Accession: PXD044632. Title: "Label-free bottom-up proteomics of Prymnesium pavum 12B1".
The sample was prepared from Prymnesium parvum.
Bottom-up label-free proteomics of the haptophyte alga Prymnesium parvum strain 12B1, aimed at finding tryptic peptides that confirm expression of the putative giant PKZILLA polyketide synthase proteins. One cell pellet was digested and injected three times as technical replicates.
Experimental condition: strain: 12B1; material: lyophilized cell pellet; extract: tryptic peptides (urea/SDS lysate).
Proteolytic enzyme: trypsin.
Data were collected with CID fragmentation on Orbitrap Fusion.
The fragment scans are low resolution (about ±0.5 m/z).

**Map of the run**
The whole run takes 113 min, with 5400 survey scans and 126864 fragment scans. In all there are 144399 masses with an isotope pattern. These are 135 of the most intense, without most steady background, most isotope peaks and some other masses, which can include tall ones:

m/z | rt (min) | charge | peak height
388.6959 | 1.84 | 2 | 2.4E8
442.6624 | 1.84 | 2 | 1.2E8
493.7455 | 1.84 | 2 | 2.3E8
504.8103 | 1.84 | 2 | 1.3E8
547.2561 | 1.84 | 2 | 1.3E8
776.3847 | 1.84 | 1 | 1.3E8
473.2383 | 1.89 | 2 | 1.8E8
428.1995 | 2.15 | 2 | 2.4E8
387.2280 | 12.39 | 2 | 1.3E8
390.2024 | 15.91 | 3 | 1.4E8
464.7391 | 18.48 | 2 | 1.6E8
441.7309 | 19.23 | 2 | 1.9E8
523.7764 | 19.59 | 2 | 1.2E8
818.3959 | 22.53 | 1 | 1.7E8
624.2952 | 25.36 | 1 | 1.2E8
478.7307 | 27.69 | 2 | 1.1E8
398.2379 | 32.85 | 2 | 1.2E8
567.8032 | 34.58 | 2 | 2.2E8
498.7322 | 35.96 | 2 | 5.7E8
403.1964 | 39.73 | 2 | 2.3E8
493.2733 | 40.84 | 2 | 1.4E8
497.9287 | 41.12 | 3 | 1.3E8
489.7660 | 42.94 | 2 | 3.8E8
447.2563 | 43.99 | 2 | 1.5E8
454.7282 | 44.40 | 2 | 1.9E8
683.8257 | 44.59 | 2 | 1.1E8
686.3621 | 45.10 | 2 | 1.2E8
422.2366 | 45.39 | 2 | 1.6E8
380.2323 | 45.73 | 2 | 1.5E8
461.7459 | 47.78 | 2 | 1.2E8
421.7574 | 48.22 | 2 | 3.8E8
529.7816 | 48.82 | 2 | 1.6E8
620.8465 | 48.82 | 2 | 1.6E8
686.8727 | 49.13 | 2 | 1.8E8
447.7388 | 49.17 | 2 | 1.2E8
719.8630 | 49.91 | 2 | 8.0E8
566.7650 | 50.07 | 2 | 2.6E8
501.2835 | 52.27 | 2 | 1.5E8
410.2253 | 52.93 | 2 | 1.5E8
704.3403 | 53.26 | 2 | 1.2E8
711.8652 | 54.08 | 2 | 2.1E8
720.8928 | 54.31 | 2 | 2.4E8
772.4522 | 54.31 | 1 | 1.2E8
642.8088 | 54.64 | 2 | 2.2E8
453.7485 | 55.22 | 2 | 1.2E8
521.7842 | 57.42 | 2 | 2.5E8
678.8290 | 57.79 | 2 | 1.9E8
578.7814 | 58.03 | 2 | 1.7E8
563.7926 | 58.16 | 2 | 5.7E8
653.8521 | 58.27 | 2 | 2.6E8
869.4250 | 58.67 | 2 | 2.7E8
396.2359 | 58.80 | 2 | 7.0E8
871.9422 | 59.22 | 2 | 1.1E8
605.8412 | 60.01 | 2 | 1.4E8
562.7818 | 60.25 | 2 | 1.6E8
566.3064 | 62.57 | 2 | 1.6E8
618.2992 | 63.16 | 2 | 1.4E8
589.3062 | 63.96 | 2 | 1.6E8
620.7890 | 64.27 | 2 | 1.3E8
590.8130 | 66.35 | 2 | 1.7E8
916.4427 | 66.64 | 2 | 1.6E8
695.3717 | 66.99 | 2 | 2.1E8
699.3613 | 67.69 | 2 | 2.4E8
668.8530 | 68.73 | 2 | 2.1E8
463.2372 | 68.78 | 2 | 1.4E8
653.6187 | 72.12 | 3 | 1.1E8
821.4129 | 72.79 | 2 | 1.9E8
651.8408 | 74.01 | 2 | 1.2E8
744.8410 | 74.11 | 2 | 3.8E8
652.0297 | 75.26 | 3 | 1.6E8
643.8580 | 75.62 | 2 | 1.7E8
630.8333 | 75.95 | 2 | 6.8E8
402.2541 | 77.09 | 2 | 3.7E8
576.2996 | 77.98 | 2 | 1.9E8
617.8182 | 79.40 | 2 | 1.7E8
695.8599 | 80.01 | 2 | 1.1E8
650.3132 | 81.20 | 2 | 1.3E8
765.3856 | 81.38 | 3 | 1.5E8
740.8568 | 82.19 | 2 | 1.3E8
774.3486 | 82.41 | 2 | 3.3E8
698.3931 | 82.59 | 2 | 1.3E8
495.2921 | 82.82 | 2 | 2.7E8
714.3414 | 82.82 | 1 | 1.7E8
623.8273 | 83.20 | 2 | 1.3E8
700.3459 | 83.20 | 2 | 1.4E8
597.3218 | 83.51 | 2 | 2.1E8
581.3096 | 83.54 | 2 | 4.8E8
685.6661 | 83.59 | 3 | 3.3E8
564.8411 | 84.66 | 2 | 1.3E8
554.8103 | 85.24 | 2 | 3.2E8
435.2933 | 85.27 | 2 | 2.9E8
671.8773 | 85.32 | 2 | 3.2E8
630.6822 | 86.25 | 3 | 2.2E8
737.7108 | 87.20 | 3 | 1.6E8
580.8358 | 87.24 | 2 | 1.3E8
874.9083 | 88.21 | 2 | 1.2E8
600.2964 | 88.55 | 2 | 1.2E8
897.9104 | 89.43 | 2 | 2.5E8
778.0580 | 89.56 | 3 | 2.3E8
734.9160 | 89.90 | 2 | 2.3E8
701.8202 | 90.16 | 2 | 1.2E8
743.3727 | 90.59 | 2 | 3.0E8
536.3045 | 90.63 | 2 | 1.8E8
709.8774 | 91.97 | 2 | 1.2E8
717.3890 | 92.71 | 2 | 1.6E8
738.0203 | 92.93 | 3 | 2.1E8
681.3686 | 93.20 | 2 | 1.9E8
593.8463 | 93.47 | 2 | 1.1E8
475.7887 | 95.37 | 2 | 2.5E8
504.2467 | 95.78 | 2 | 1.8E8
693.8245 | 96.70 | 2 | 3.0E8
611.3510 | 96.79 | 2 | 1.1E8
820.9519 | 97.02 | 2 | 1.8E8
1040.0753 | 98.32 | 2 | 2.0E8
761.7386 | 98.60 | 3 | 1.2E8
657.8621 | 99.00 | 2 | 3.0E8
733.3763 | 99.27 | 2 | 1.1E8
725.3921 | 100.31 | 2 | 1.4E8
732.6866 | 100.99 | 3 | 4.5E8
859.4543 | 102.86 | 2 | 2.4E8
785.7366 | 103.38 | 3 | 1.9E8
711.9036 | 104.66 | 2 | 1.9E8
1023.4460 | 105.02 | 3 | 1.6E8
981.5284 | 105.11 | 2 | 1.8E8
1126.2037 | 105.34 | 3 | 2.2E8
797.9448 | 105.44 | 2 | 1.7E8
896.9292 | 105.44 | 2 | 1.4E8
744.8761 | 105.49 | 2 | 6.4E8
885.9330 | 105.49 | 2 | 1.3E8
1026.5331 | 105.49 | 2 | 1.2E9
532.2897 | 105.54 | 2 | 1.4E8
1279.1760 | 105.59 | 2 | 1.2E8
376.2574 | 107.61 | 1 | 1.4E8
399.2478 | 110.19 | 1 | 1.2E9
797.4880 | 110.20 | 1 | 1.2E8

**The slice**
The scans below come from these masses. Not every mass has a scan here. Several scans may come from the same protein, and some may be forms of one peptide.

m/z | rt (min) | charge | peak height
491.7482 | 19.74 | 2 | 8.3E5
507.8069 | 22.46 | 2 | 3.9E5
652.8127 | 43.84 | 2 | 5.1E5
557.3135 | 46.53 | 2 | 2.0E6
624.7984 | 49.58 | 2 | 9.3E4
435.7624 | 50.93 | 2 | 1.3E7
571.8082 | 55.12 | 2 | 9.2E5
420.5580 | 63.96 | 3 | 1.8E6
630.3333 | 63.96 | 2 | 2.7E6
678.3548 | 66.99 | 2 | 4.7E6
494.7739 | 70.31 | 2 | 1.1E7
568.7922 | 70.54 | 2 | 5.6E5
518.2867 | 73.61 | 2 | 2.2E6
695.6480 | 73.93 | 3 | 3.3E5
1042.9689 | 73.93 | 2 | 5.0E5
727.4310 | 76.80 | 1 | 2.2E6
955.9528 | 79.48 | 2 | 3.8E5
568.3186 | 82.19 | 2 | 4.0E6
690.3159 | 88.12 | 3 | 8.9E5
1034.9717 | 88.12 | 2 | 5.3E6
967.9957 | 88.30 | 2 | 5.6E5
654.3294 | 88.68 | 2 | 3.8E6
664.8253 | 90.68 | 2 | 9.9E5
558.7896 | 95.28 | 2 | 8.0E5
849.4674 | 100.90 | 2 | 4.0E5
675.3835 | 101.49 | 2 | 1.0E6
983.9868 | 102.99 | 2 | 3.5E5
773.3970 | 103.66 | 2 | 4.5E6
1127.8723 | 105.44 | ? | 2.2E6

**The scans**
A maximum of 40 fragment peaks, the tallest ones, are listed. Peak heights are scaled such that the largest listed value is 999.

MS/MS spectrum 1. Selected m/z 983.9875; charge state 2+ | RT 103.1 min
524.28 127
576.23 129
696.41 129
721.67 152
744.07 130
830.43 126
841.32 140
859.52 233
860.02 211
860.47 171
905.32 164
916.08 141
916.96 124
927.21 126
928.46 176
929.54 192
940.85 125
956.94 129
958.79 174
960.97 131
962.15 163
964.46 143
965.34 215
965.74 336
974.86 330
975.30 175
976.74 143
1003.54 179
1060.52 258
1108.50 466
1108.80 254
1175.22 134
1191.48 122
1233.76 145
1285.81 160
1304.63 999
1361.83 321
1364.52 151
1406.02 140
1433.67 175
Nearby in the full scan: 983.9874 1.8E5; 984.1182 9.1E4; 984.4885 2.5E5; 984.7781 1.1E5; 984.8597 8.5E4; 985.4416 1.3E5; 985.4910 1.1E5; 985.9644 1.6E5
Likeliest peptide: DFIEGTPVPTTITAYADR
How sure: high
Marked peaks:
ion	m/z
y4	524.28
y6	696.41
y10	1108.50
y12	1304.63
b8	859.52
b8-18	841.32
prec-18(2+)	974.86

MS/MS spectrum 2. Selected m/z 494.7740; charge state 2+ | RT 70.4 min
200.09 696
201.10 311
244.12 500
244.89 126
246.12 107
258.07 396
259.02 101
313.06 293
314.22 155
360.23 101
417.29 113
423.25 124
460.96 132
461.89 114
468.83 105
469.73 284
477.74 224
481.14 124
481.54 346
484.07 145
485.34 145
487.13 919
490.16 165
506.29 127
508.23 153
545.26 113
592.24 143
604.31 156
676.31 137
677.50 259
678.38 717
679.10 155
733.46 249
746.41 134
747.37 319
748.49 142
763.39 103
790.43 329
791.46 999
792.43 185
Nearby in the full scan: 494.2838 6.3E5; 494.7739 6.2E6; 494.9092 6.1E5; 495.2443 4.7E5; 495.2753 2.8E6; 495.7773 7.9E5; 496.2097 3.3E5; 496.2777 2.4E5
Likeliest peptide: none found

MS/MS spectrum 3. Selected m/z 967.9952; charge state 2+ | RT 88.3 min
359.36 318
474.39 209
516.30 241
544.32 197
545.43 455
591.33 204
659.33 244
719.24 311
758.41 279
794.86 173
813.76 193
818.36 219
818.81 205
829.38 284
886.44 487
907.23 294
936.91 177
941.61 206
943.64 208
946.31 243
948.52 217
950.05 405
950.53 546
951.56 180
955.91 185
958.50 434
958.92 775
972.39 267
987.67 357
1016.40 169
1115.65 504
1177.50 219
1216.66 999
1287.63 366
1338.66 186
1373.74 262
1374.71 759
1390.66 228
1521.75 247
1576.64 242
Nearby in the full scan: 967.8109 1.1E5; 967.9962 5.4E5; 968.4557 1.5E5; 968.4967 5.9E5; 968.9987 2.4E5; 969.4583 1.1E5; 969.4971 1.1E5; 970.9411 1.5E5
Likeliest peptide: QTALFSATQTQNVADLAR
How sure: very high
Marked peaks:
ion	m/z
y3	359.36
y4	474.39
y5	545.43
y7	758.41
y8	886.44
y9	987.67
y10	1115.65
y11	1216.66
y12	1287.63
y13	1374.71
y14	1521.75
b7	719.24
b9	948.52
b11	1177.50
b13	1390.66
b15	1576.64
b5-17	544.32
b13-17	1373.74
prec-18(2+)	958.92

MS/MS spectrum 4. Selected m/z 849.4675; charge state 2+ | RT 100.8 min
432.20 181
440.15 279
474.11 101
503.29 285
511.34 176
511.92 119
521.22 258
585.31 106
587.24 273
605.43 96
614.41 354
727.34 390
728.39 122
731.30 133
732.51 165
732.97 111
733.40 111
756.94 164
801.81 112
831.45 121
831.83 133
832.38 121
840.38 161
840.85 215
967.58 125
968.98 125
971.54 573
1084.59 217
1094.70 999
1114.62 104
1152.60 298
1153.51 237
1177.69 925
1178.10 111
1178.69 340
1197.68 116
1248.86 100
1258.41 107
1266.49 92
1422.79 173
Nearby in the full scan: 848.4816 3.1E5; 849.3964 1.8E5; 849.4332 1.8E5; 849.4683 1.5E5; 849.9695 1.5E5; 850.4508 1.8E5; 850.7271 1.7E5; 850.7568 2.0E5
Likeliest peptide: GAGYTAPLPVFIAPPAR
How sure: high
Marked peaks:
ion	m/z
y4	440.15
y5	511.34
y9	967.58
y11	1177.69
y12	1248.86
y14(2+)	756.94
b6	521.22
b8	731.30
b5-18	432.20
b6-18	503.29
prec-18(2+)	840.38

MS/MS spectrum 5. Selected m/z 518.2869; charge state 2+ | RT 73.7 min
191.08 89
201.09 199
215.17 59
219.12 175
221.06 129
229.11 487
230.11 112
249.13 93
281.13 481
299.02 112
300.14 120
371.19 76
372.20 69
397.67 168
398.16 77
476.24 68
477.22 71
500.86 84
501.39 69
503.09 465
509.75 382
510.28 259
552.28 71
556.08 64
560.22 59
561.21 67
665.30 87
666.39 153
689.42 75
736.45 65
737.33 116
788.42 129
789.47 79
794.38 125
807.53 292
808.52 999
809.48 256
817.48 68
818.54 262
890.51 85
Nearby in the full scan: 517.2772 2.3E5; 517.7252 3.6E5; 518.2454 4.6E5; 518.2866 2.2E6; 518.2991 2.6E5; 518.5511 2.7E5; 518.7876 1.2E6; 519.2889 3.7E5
Likeliest peptide: VEAALEYLK
How sure: very high
Marked peaks:
ion	m/z
y4	552.28
y5	665.30
y6	736.45
y7	807.53
b2	229.11
b3	300.14
b4	371.19
a2	201.09
prec-18(2+)	509.75

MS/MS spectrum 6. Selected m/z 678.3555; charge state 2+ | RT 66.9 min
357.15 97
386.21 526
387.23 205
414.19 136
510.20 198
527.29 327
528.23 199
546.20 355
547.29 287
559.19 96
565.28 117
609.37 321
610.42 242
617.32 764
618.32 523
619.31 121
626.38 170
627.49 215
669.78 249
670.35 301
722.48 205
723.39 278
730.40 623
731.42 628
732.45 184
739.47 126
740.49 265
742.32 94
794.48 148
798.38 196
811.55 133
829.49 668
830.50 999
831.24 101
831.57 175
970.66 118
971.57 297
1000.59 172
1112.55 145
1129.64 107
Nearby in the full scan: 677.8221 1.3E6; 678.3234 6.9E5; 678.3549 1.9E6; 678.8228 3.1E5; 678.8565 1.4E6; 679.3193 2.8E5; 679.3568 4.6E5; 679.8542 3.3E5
Likeliest peptide: LNEGIVIAC[Carbamidomethyl]GPGR
How sure: very high
Marked peaks:
ion	m/z
y4	386.21
y5	546.20
y6	617.32
y7	730.40
y8	829.49
b3	357.15
b4	414.19
b5	527.29
b6	626.38
b7	739.47
b9	970.66
b5-17	510.20
b6-17	609.37
b7-17	722.48

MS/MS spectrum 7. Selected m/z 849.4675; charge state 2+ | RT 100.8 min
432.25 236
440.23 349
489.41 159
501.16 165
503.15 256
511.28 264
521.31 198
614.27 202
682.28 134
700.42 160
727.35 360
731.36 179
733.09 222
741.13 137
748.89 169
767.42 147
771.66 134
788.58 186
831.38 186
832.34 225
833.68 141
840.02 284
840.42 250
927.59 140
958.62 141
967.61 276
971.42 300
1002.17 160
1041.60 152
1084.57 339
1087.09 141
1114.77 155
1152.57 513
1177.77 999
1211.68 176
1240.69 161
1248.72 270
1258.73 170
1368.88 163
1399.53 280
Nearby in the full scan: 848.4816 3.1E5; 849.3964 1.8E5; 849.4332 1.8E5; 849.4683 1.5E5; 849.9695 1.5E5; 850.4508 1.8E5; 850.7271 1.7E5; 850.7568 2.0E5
The same precursor as scan 4 and at about the same time. Recurring here: scan 4's b6, b8, y4, y5, y9, y11 and y12.
Likeliest peptide: GAGYTAPLPVFIAPPAR
How sure: high
Marked peaks:
ion	m/z
y4	440.23
y5	511.28
y9	967.61
y11	1177.77
y12	1248.72
b6	521.31
b8	731.36
b10	927.59
b13	1258.73
b5-18	432.25
b6-18	503.15
b13-18	1240.69
prec-18(2+)	840.42

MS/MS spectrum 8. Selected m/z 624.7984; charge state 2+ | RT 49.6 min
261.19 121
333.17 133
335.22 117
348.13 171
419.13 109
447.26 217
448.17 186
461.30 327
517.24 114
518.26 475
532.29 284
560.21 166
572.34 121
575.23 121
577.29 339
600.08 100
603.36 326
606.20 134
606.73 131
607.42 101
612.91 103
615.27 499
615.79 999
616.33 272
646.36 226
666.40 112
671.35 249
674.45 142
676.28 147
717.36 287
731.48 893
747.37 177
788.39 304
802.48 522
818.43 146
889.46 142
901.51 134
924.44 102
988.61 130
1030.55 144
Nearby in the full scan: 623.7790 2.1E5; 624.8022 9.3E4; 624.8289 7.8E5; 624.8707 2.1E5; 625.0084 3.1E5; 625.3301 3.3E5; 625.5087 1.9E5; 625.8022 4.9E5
Likeliest peptide: AGATEAAVELC[Carbamidomethyl]R via the M+1 peak
How sure: moderate
Marked peaks:
ion	m/z
y2	335.22
y4	577.29
y5	676.28
y6	747.37
y7	818.43
b7	572.34
b8	671.35
y4-17 or y10(2+)	560.21
prec-18(2+)	615.79

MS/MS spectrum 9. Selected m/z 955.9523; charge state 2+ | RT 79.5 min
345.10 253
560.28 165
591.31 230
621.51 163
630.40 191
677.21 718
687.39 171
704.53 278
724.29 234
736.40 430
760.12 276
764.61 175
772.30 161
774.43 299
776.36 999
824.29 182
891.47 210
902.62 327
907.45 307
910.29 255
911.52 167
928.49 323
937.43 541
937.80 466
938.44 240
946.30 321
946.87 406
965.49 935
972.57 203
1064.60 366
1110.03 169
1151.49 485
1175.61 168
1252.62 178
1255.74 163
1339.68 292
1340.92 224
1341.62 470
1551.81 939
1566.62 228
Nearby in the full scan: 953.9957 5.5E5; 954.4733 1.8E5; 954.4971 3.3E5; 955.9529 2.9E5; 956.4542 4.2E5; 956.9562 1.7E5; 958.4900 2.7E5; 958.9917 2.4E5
Likeliest peptide: SSGQPDSTSVTQDYLLGR
How sure: very high
Marked peaks:
ion	m/z
y3	345.10
y5	621.51
y6	736.40
y8	965.49
y9	1064.60
y10	1151.49
y11	1252.62
y12	1339.68
y14	1551.81
y14(2+)	776.36
b8	760.12
b10	946.30
b12	1175.61
b15	1566.62
b10-18	928.49
prec-18(2+)	946.87

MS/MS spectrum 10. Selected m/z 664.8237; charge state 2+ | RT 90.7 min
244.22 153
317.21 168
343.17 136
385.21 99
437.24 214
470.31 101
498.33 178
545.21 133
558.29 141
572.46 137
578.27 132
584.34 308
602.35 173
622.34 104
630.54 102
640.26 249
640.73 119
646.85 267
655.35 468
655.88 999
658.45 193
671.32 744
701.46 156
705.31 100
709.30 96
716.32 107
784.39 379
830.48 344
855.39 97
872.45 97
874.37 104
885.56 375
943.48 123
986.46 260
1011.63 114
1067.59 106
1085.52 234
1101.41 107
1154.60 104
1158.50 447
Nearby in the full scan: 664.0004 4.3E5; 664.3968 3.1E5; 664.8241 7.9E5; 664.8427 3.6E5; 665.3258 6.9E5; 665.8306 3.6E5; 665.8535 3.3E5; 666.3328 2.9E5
Likeliest peptide: VAGDTTLSFFDR
How sure: very high
Marked peaks:
ion	m/z
y3	437.24
y4	584.34
y5	671.32
y6	784.39
y7	885.56
y8	986.46
y9	1101.41
y10	1158.50
b4	343.17
b6	545.21
b7	658.45
b11	1154.60
b7-18	640.26
b9-18	874.37
prec-18(2+)	655.88

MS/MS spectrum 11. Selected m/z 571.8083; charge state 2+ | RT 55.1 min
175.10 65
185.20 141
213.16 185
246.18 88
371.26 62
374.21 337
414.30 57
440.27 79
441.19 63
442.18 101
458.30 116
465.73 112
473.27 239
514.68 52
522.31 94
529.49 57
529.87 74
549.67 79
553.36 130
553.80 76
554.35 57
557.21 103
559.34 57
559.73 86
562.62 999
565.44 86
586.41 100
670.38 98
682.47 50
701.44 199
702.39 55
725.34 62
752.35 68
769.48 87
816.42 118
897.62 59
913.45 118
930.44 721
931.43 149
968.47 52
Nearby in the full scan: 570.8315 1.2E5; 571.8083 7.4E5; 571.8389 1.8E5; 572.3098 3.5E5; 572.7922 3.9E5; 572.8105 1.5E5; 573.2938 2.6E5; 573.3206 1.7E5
Likeliest peptide: VLNDDLVQAR
How sure: very high
Marked peaks:
ion	m/z
y1	175.10
y2	246.18
y3	374.21
y4	473.27
y5	586.41
y6	701.44
y7	816.42
y8	930.44
y8(2+)	465.73
y9(2+)	522.31
b2	213.16
b4	442.18
b5	557.21
b6	670.38
b7	769.48
b8	897.62
b9	968.47
y8-17	913.45
b7-17	752.35
a2	185.20
a4	414.30
prec-18(2+)	562.62
y6 isotope	702.39
y8 isotope	931.43

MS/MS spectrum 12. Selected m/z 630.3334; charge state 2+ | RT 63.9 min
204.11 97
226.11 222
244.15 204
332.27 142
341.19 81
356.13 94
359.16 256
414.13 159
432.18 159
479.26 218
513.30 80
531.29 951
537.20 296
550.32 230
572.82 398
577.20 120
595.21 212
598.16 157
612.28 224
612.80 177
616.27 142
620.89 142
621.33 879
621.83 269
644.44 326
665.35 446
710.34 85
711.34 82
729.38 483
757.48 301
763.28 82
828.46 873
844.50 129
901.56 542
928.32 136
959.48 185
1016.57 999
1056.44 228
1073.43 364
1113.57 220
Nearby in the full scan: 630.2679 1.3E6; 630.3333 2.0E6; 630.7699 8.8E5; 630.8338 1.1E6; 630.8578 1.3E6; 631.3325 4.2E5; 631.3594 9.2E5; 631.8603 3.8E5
Likeliest peptide: DKDGSLLPMGVK
How sure: very high
Marked peaks:
ion	m/z
y5	531.29
y6	644.44
y7	757.48
y8	844.50
y9	901.56
y10	1016.57
y11(2+)	572.82
b2	244.15
b3	359.16
b6	616.27
b7	729.38
b9(2+)	479.26
b11	1113.57
y5-18	513.30
b2-18	226.11
b3-18	341.19
prec-18(2+)	621.33

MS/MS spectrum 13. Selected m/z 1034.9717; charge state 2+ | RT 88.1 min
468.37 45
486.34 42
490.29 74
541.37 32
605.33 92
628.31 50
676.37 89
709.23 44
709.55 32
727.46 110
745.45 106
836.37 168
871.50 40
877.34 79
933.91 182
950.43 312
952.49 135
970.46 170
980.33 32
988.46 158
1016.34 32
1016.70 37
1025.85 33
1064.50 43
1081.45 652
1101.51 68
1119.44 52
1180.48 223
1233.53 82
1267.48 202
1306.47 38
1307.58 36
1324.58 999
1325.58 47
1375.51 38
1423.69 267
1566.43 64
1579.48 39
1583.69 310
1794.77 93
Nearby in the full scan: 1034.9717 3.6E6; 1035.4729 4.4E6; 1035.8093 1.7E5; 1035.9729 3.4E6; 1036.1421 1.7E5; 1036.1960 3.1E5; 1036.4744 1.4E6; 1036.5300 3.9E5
Likeliest peptide: TTLGLC[Carbamidomethyl]VGSVMNC[Carbamidomethyl]ADNTGAK
How sure: very high
Marked peaks:
ion	m/z
y5	490.29
y6	605.33
y7	676.37
y8	836.37
y9	950.43
y10	1081.45
y10(2+)	541.37
y11	1180.48
y12	1267.48
y13	1324.58
y14	1423.69
y15	1583.69
y17(2+)	877.34
y18(2+)	933.91
b5	486.34
b7	745.45
b10	988.46
b11	1119.44
b12	1233.53
b17	1794.77
y10-17	1064.50
y13-18	1306.47
b5-18	468.37
b6-18	628.31
b7-18	727.46
b9-18	871.50
b10-18	970.46
b11-18	1101.51
b13-18	1375.51
prec-18(2+)	1025.85
y13 isotope	1325.58

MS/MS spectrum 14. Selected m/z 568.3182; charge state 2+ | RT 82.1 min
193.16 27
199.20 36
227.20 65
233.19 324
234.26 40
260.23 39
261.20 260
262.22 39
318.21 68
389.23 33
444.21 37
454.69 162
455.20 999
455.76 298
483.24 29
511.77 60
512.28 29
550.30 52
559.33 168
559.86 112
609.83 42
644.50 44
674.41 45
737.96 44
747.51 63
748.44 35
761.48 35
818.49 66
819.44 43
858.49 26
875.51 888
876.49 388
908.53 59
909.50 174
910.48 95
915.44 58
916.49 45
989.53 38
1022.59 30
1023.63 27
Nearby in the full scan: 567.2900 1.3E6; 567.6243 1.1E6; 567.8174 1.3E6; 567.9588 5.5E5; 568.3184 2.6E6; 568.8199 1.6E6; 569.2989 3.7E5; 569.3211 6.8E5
Likeliest peptide: LFGGSTEALLK
How sure: very high
Marked peaks:
ion	m/z
y2	260.23
y7	761.48
y8	818.49
y9	875.51
y10	1022.59
y10(2+)	511.77
b2	261.20
b3	318.21
b10	989.53
a2	233.19
prec-18(2+)	559.33
y8 isotope	819.44

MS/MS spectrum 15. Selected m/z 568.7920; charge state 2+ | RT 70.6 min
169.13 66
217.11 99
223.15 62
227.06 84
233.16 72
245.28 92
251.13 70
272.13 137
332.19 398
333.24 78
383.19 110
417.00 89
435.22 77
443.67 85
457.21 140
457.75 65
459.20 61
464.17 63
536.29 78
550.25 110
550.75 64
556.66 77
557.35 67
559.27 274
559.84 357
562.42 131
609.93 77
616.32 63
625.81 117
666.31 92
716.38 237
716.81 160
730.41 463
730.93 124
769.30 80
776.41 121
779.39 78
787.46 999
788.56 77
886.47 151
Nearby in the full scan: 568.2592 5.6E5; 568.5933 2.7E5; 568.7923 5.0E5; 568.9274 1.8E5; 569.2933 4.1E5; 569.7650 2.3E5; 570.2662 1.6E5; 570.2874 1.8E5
Likeliest peptide: YSVPTDLDVK
How sure: high
Marked peaks:
ion	m/z
y7	787.46
y8	886.47
y8(2+)	443.67
b2	251.13
b7	776.41
y4-17	457.21
b2-18	233.16
b3-18	332.19
a2	223.15
prec-18(2+)	559.84
y7 isotope	788.56

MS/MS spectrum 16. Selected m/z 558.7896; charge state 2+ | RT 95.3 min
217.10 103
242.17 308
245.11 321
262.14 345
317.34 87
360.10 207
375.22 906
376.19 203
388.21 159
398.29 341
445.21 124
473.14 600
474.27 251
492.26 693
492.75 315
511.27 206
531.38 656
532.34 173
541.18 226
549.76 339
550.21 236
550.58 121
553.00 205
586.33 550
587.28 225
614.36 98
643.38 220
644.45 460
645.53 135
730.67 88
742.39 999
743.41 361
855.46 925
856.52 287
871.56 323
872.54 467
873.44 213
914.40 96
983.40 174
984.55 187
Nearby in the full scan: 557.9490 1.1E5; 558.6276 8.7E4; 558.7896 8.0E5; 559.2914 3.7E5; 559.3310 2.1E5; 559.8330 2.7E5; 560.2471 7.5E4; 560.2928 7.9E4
Likeliest peptide: DEDILGVLKD
How sure: very high
Marked peaks:
ion	m/z
y2	262.14
y3	375.22
y4	474.27
y5	531.38
y6	644.45
y8	872.54
b2	245.11
b3	360.10
b4	473.14
b5	586.33
b6	643.38
b7	742.39
b8	855.46
y9-17	984.55
a2	217.10
a4	445.21
b9(2+) or y9-18(2+)	492.26
prec-18(2+)	549.76
y3 isotope	376.19
y5 isotope	532.34
b5 isotope	587.28
y6 isotope	645.53
b7 isotope	743.41
b8 isotope	856.52
y8 isotope	873.44

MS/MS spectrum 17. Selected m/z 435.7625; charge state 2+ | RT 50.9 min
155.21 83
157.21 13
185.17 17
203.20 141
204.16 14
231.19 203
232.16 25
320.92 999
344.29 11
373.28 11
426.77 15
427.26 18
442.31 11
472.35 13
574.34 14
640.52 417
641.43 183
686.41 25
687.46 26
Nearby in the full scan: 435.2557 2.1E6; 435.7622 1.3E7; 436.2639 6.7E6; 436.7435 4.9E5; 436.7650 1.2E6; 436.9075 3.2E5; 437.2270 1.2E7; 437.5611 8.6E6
Likeliest peptide: VMPAVVVR
How sure: high
Marked peaks:
ion	m/z
y3	373.28
y6	640.52
y6(2+)	320.92
b2	231.19
a2	203.20
y6 isotope	641.43

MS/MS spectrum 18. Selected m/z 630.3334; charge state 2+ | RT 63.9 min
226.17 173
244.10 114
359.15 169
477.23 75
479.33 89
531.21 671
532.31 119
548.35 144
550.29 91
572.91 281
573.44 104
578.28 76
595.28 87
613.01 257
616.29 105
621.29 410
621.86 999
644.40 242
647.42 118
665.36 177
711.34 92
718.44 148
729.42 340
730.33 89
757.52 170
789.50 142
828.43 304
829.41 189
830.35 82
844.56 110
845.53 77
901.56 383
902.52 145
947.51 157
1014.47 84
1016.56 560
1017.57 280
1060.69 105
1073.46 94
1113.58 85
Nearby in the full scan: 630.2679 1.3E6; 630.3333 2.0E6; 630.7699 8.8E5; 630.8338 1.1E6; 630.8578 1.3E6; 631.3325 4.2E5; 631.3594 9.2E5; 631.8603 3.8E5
Same precursor as scan 12 and at about the same time. The peaks in common include scan 12's b11, y5, y6, y7, y8, y9, y10 and y11(2+).
Likeliest peptide: DKDGSLLPMGVK
How sure: very high
Marked peaks:
ion	m/z
y5	531.21
y6	644.40
y7	757.52
y8	844.56
y9	901.56
y10	1016.56
y11(2+)	572.91
b2	244.10
b3	359.15
b6	616.29
b7	729.42
b9(2+)	479.33
b10	1014.47
b11	1113.58
b2-18	226.17
b7-18	711.34
prec-18(2+)	621.29
y5 isotope	532.31
b7 isotope	730.33
y9 isotope	902.52
y10 isotope	1017.57

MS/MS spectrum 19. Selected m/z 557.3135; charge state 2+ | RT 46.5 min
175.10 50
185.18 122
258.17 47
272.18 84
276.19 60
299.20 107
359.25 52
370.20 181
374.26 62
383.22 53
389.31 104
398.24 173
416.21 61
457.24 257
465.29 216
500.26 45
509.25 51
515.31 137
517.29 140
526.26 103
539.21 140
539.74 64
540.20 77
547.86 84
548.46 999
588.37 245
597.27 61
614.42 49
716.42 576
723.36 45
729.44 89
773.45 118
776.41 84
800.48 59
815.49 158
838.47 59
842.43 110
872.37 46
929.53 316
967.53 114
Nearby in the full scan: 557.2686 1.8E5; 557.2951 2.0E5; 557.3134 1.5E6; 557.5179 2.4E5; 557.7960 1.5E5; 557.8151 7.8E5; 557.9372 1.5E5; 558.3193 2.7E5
Likeliest peptide: LANVQAQLEK
How sure: very high
Marked peaks:
ion	m/z
y2	276.19
y3	389.31
y4	517.29
y5	588.37
y6	716.42
y7	815.49
y8	929.53
y8(2+)	465.29
b2	185.18
b3	299.20
b4	398.24
b5	526.26
b6	597.27
b8	838.47
b9	967.53
y2-18	258.17
y4-17	500.26
b5-17	509.25
a4	370.20
prec-18(2+)	548.46

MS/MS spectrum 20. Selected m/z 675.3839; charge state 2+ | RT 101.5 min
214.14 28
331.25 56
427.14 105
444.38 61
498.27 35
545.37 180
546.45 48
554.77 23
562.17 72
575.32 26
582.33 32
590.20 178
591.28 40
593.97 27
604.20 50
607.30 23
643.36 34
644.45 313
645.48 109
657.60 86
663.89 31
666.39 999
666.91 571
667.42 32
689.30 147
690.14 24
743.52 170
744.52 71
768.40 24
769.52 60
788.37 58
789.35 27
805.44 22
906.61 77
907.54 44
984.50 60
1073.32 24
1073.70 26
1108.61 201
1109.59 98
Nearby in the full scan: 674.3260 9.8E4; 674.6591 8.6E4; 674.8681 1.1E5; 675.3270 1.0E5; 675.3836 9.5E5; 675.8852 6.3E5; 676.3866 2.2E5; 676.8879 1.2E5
Likeliest peptide: not identified

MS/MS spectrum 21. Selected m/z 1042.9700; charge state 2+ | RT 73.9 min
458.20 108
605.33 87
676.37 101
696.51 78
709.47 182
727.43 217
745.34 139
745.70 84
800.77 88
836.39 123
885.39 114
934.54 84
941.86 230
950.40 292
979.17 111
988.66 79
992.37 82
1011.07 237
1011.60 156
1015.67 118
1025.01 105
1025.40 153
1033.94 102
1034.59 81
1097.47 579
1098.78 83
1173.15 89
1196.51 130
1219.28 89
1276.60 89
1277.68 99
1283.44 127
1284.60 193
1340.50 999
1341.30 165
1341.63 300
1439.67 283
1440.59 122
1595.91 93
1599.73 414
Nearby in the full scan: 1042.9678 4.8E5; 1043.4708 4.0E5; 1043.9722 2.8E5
Relative to scan 13, this peptide measures about 16.00 Da heavier. Shared peaks include scan 13's b7, b10, y6, y7, y8 and y9. Shifted by that mass: scan 13's y10 to 1097.47, y11 to 1196.51, y12 to 1283.44, y13 to 1340.50, y14 to 1439.67.
Likeliest peptide: TTLGLC[Carbamidomethyl]VGSVM[Oxidation]NC[Carbamidomethyl]ADNTGAK
How sure: very high
Marked peaks:
ion	m/z
y6	605.33
y7	676.37
y8	836.39
y9	950.40
y10	1097.47
y11	1196.51
y12	1283.44
y13	1340.50
y14	1439.67
y15	1599.73
y17(2+)	885.39
y18(2+)	941.86
y19(2+)	992.37
b7	745.34
b10	988.66
b7-18	727.43
prec-18(2+)	1033.94
y14 isotope	1440.59

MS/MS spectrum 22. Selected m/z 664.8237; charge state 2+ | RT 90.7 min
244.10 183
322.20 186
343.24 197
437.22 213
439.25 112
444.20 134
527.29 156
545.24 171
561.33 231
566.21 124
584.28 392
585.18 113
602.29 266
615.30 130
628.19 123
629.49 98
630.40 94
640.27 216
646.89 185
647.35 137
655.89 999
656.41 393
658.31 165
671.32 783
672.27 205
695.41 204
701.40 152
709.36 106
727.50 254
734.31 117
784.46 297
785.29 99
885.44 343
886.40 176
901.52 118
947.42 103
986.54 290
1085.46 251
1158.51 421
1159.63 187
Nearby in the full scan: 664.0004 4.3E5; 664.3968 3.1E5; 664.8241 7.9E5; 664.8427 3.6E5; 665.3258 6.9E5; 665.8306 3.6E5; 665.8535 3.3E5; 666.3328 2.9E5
Same precursor as scan 10 and at about the same time. Shared peaks include scan 10's b7, y3, y4, y5, y6, y7, y8 and y10.
Likeliest peptide: VAGDTTLSFFDR
How sure: very high
Marked peaks:
ion	m/z
y3	437.22
y4	584.28
y5	671.32
y6	784.46
y7	885.44
y8	986.54
y10	1158.51
y11(2+)	615.30
b4	343.24
b5	444.20
b6	545.24
b7	658.31
y4-18	566.21
b6-18	527.29
b7-18	640.27
prec-18(2+)	655.89
y4 isotope	585.18
y5 isotope	672.27
y6 isotope	785.29
y7 isotope	886.40
y10 isotope	1159.63

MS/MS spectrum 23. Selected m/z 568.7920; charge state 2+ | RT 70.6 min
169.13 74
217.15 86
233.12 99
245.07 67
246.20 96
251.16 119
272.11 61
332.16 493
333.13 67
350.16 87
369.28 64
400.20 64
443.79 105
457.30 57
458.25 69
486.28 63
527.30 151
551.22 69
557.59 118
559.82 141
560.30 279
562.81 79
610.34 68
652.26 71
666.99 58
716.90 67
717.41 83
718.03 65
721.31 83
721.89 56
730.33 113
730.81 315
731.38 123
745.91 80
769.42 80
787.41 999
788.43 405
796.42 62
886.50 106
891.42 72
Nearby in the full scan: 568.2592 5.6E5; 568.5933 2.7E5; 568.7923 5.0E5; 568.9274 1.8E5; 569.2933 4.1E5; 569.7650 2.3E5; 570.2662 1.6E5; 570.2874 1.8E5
The same precursor as scan 15 and at about the same time. The peaks in common include that scan's b2, y7, y8 and y8(2+).
Likeliest peptide: YSVPTDLDVK
How sure: high
Marked peaks:
ion	m/z
y2	246.20
y7	787.41
y8	886.50
y8(2+)	443.79
b2	251.16
b3	350.16
b8	891.42
y4-17	457.30
y7-18	769.42
b2-18	233.12
b3-18	332.16
prec-18(2+)	559.82
y7 isotope	788.43

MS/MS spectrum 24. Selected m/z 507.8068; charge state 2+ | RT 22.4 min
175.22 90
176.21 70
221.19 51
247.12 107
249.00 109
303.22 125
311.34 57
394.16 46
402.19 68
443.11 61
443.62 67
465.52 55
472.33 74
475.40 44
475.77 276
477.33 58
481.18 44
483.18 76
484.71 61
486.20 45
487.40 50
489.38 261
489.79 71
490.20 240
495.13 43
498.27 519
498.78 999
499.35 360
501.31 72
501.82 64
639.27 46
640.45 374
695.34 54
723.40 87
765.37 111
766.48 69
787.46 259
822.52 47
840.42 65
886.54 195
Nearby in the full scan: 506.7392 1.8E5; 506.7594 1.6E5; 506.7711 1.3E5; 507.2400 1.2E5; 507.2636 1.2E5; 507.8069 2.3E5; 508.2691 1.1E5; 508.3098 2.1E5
Likeliest peptide: KVM[Oxidation]PAVVVR
How sure: very high
Marked peaks:
ion	m/z
y1	175.22
y6	640.45
y7	787.46
y7(2+)	394.16
y8	886.54
b8	840.42
b7-18	723.40
b8-18	822.52
prec-18(2+)	498.78

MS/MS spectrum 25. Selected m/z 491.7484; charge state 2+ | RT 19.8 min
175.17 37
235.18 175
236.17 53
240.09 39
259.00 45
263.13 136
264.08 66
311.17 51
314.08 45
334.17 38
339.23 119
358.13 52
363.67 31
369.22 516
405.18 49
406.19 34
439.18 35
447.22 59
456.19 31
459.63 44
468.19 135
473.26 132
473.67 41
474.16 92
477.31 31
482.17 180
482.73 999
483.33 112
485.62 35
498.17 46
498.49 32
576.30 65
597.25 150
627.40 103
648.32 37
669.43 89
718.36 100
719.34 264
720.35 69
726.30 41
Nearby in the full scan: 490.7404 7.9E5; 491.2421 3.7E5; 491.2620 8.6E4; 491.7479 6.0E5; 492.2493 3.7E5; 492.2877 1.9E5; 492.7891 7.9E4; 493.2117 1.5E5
Likeliest peptide: QQVEEPPR
How sure: very high
Marked peaks:
ion	m/z
y1	175.17
y3	369.22
y4	498.17
y5	627.40
y6	726.30
y6(2+)	363.67
b2-17	240.09
b3-17	339.23
b4-17	468.19
b5-17	597.25
prec-18(2+)	482.73

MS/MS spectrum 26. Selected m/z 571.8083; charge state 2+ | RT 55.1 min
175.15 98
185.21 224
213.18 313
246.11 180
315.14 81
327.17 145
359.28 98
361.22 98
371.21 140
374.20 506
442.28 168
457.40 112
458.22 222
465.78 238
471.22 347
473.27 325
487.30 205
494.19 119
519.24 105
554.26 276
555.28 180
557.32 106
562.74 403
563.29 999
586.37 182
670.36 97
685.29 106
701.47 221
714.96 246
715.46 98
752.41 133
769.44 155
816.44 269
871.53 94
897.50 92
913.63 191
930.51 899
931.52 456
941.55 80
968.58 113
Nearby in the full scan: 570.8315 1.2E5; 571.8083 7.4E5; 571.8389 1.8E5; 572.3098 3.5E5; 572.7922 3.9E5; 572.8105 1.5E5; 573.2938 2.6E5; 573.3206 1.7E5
The same precursor as scan 11 and at about the same time. Recurring here: that scan's y2, y3, y4, y5, y6, y7, y8 and y8(2+).
Likeliest peptide: VLNDDLVQAR
How sure: very high
Marked peaks:
ion	m/z
y1	175.15
y2	246.11
y3	374.20
y4	473.27
y5	586.37
y6	701.47
y7	816.44
y8	930.51
y8(2+)	465.78
b2	213.18
b3	327.17
b4	442.28
b5	557.32
b6	670.36
b7	769.44
b8	897.50
b9	968.58
b7-17	752.41
a2	185.21
prec-18(2+)	563.29
y8 isotope	931.52

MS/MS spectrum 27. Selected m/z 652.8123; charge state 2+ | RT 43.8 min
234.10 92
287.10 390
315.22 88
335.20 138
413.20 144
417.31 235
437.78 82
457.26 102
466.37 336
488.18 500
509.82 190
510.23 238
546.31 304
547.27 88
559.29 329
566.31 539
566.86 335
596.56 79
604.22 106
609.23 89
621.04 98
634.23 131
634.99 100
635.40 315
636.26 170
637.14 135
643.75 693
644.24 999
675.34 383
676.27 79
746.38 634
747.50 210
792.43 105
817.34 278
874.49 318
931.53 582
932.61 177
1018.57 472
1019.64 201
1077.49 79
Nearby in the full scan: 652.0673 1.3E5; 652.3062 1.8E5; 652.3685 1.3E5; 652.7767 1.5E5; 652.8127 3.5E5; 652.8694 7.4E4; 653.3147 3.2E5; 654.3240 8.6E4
Likeliest peptide: [Acetyl]-MLSGGAAEENKR
How sure: very high
Marked peaks:
ion	m/z
y3	417.31
y4	546.31
y5	675.34
y6	746.38
y7	817.34
y8	874.49
y8(2+)	437.78
y9	931.53
y9(2+)	466.37
y10	1018.57
y10(2+)	510.23
y11(2+)	566.31
b2	287.10
b5	488.18
b6	559.29
y9-18(2+)	457.26
b4-18	413.20
prec-18(2+)	644.24
y4 isotope	547.27
y5 isotope	676.27
y6 isotope	747.50
y9 isotope	932.61
y10 isotope	1019.64

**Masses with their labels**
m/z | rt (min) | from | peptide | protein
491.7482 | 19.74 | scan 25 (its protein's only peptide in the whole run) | QQVEEPPR | SFR19-like C-terminal domain-containing protein (A0AB34JQ16) (rests on one peptide)
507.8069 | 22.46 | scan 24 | KVM[Oxidation]PAVVVR | 60S ribosomal protein L23 (A0AB34JNN7)
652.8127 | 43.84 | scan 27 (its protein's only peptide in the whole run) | [Acetyl]-MLSGGAAEENKR | Uncharacterized protein (A0AB34JU48) (rests on one peptide)
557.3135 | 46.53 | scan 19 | LANVQAQLEK | ATP-dependent RNA helicase (A0AB34JLN0)
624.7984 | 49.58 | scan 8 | AGATEAAVELC[Carbamidomethyl]R via the M+1 peak (uncertain) | -
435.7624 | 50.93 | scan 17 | VMPAVVVR | 60S ribosomal protein L23 (A0AB34JNN7)
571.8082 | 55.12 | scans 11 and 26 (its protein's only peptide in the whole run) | VLNDDLVQAR | Pirin (A0AB34K6T4) (rests on one peptide)
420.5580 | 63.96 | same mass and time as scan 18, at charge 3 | DKDGSLLPMGVK | 10 kDa chaperonin (A0AB34IQD4)
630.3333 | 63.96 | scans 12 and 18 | DKDGSLLPMGVK | 10 kDa chaperonin (A0AB34IQD4)
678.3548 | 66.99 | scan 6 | LNEGIVIAC[Carbamidomethyl]GPGR | 10 kDa chaperonin (A0AB34IQD4)
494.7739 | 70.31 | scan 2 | no label | -
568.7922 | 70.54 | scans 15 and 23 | YSVPTDLDVK | BTB domain-containing protein (A0AB34JRS2)
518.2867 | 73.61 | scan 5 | VEAALEYLK | Dienelactone hydrolase domain-containing protein (A0AB34J7K9)
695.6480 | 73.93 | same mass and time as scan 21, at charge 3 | TTLGLC[Carbamidomethyl]VGSVM[Oxidation]NC[Carbamidomethyl]ADNTGAK | 60S ribosomal protein L23 (A0AB34JNN7)
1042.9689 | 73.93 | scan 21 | TTLGLC[Carbamidomethyl]VGSVM[Oxidation]NC[Carbamidomethyl]ADNTGAK | 60S ribosomal protein L23 (A0AB34JNN7)
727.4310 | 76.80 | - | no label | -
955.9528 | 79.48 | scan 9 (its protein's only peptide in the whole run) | SSGQPDSTSVTQDYLLGR | MRH domain-containing protein (A0AB34IMH2) (rests on one peptide)
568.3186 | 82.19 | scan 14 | LFGGSTEALLK | Dienelactone hydrolase domain-containing protein (A0AB34J7K9)
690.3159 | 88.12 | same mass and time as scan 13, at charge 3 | TTLGLC[Carbamidomethyl]VGSVMNC[Carbamidomethyl]ADNTGAK | 60S ribosomal protein L23 (A0AB34JNN7)
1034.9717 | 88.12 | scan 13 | TTLGLC[Carbamidomethyl]VGSVMNC[Carbamidomethyl]ADNTGAK | 60S ribosomal protein L23 (A0AB34JNN7)
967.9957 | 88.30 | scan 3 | QTALFSATQTQNVADLAR | ATP-dependent RNA helicase (A0AB34JLN0)
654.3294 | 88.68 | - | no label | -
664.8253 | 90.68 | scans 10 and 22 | VAGDTTLSFFDR | BTB domain-containing protein (A0AB34JRS2)
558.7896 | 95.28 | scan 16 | DEDILGVLKD | 10 kDa chaperonin (A0AB34IQD4)
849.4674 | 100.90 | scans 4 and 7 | GAGYTAPLPVFIAPPAR | ADP,ATP carrier protein (A0AB34K4I5)
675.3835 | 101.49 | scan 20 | no label | -
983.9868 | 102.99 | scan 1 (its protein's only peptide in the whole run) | DFIEGTPVPTTITAYADR | Large ribosomal subunit protein uL11m (A0AB34INH1) (rests on one peptide)
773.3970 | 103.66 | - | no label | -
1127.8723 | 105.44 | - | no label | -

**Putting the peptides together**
- Scans 3 and 19: 2 peptides of ATP-dependent RNA helicase (AB1Y20_017821, A0AB34JLN0). These scans cover residues 279-296 and 477-486 of its 589 residues.
- Scans 5 and 14: 2 peptides of Dienelactone hydrolase domain-containing protein (AB1Y20_001983, A0AB34J7K9). These scans cover residues 115-123 and 168-178 of its 260 residues.
- Scans 6, 12, 16 and 18: 3 peptides of 10 kDa chaperonin (AB1Y20_008404, A0AB34IQD4). These scans cover residues 38-50, 52-63 and 90-99 of its 99 residues.
- Scans 10, 15, 22 and 23: 2 peptides of BTB domain-containing protein (AB1Y20_019729, A0AB34JRS2). These scans cover residues 49-58 and 256-267 of its 271 residues.
- Scans 13, 17, 21 and 24: 3 peptides of 60S ribosomal protein L23 (AB1Y20_017528, A0AB34JNN7). These scans cover residues 16-35 and 75-83 of its 141 residues.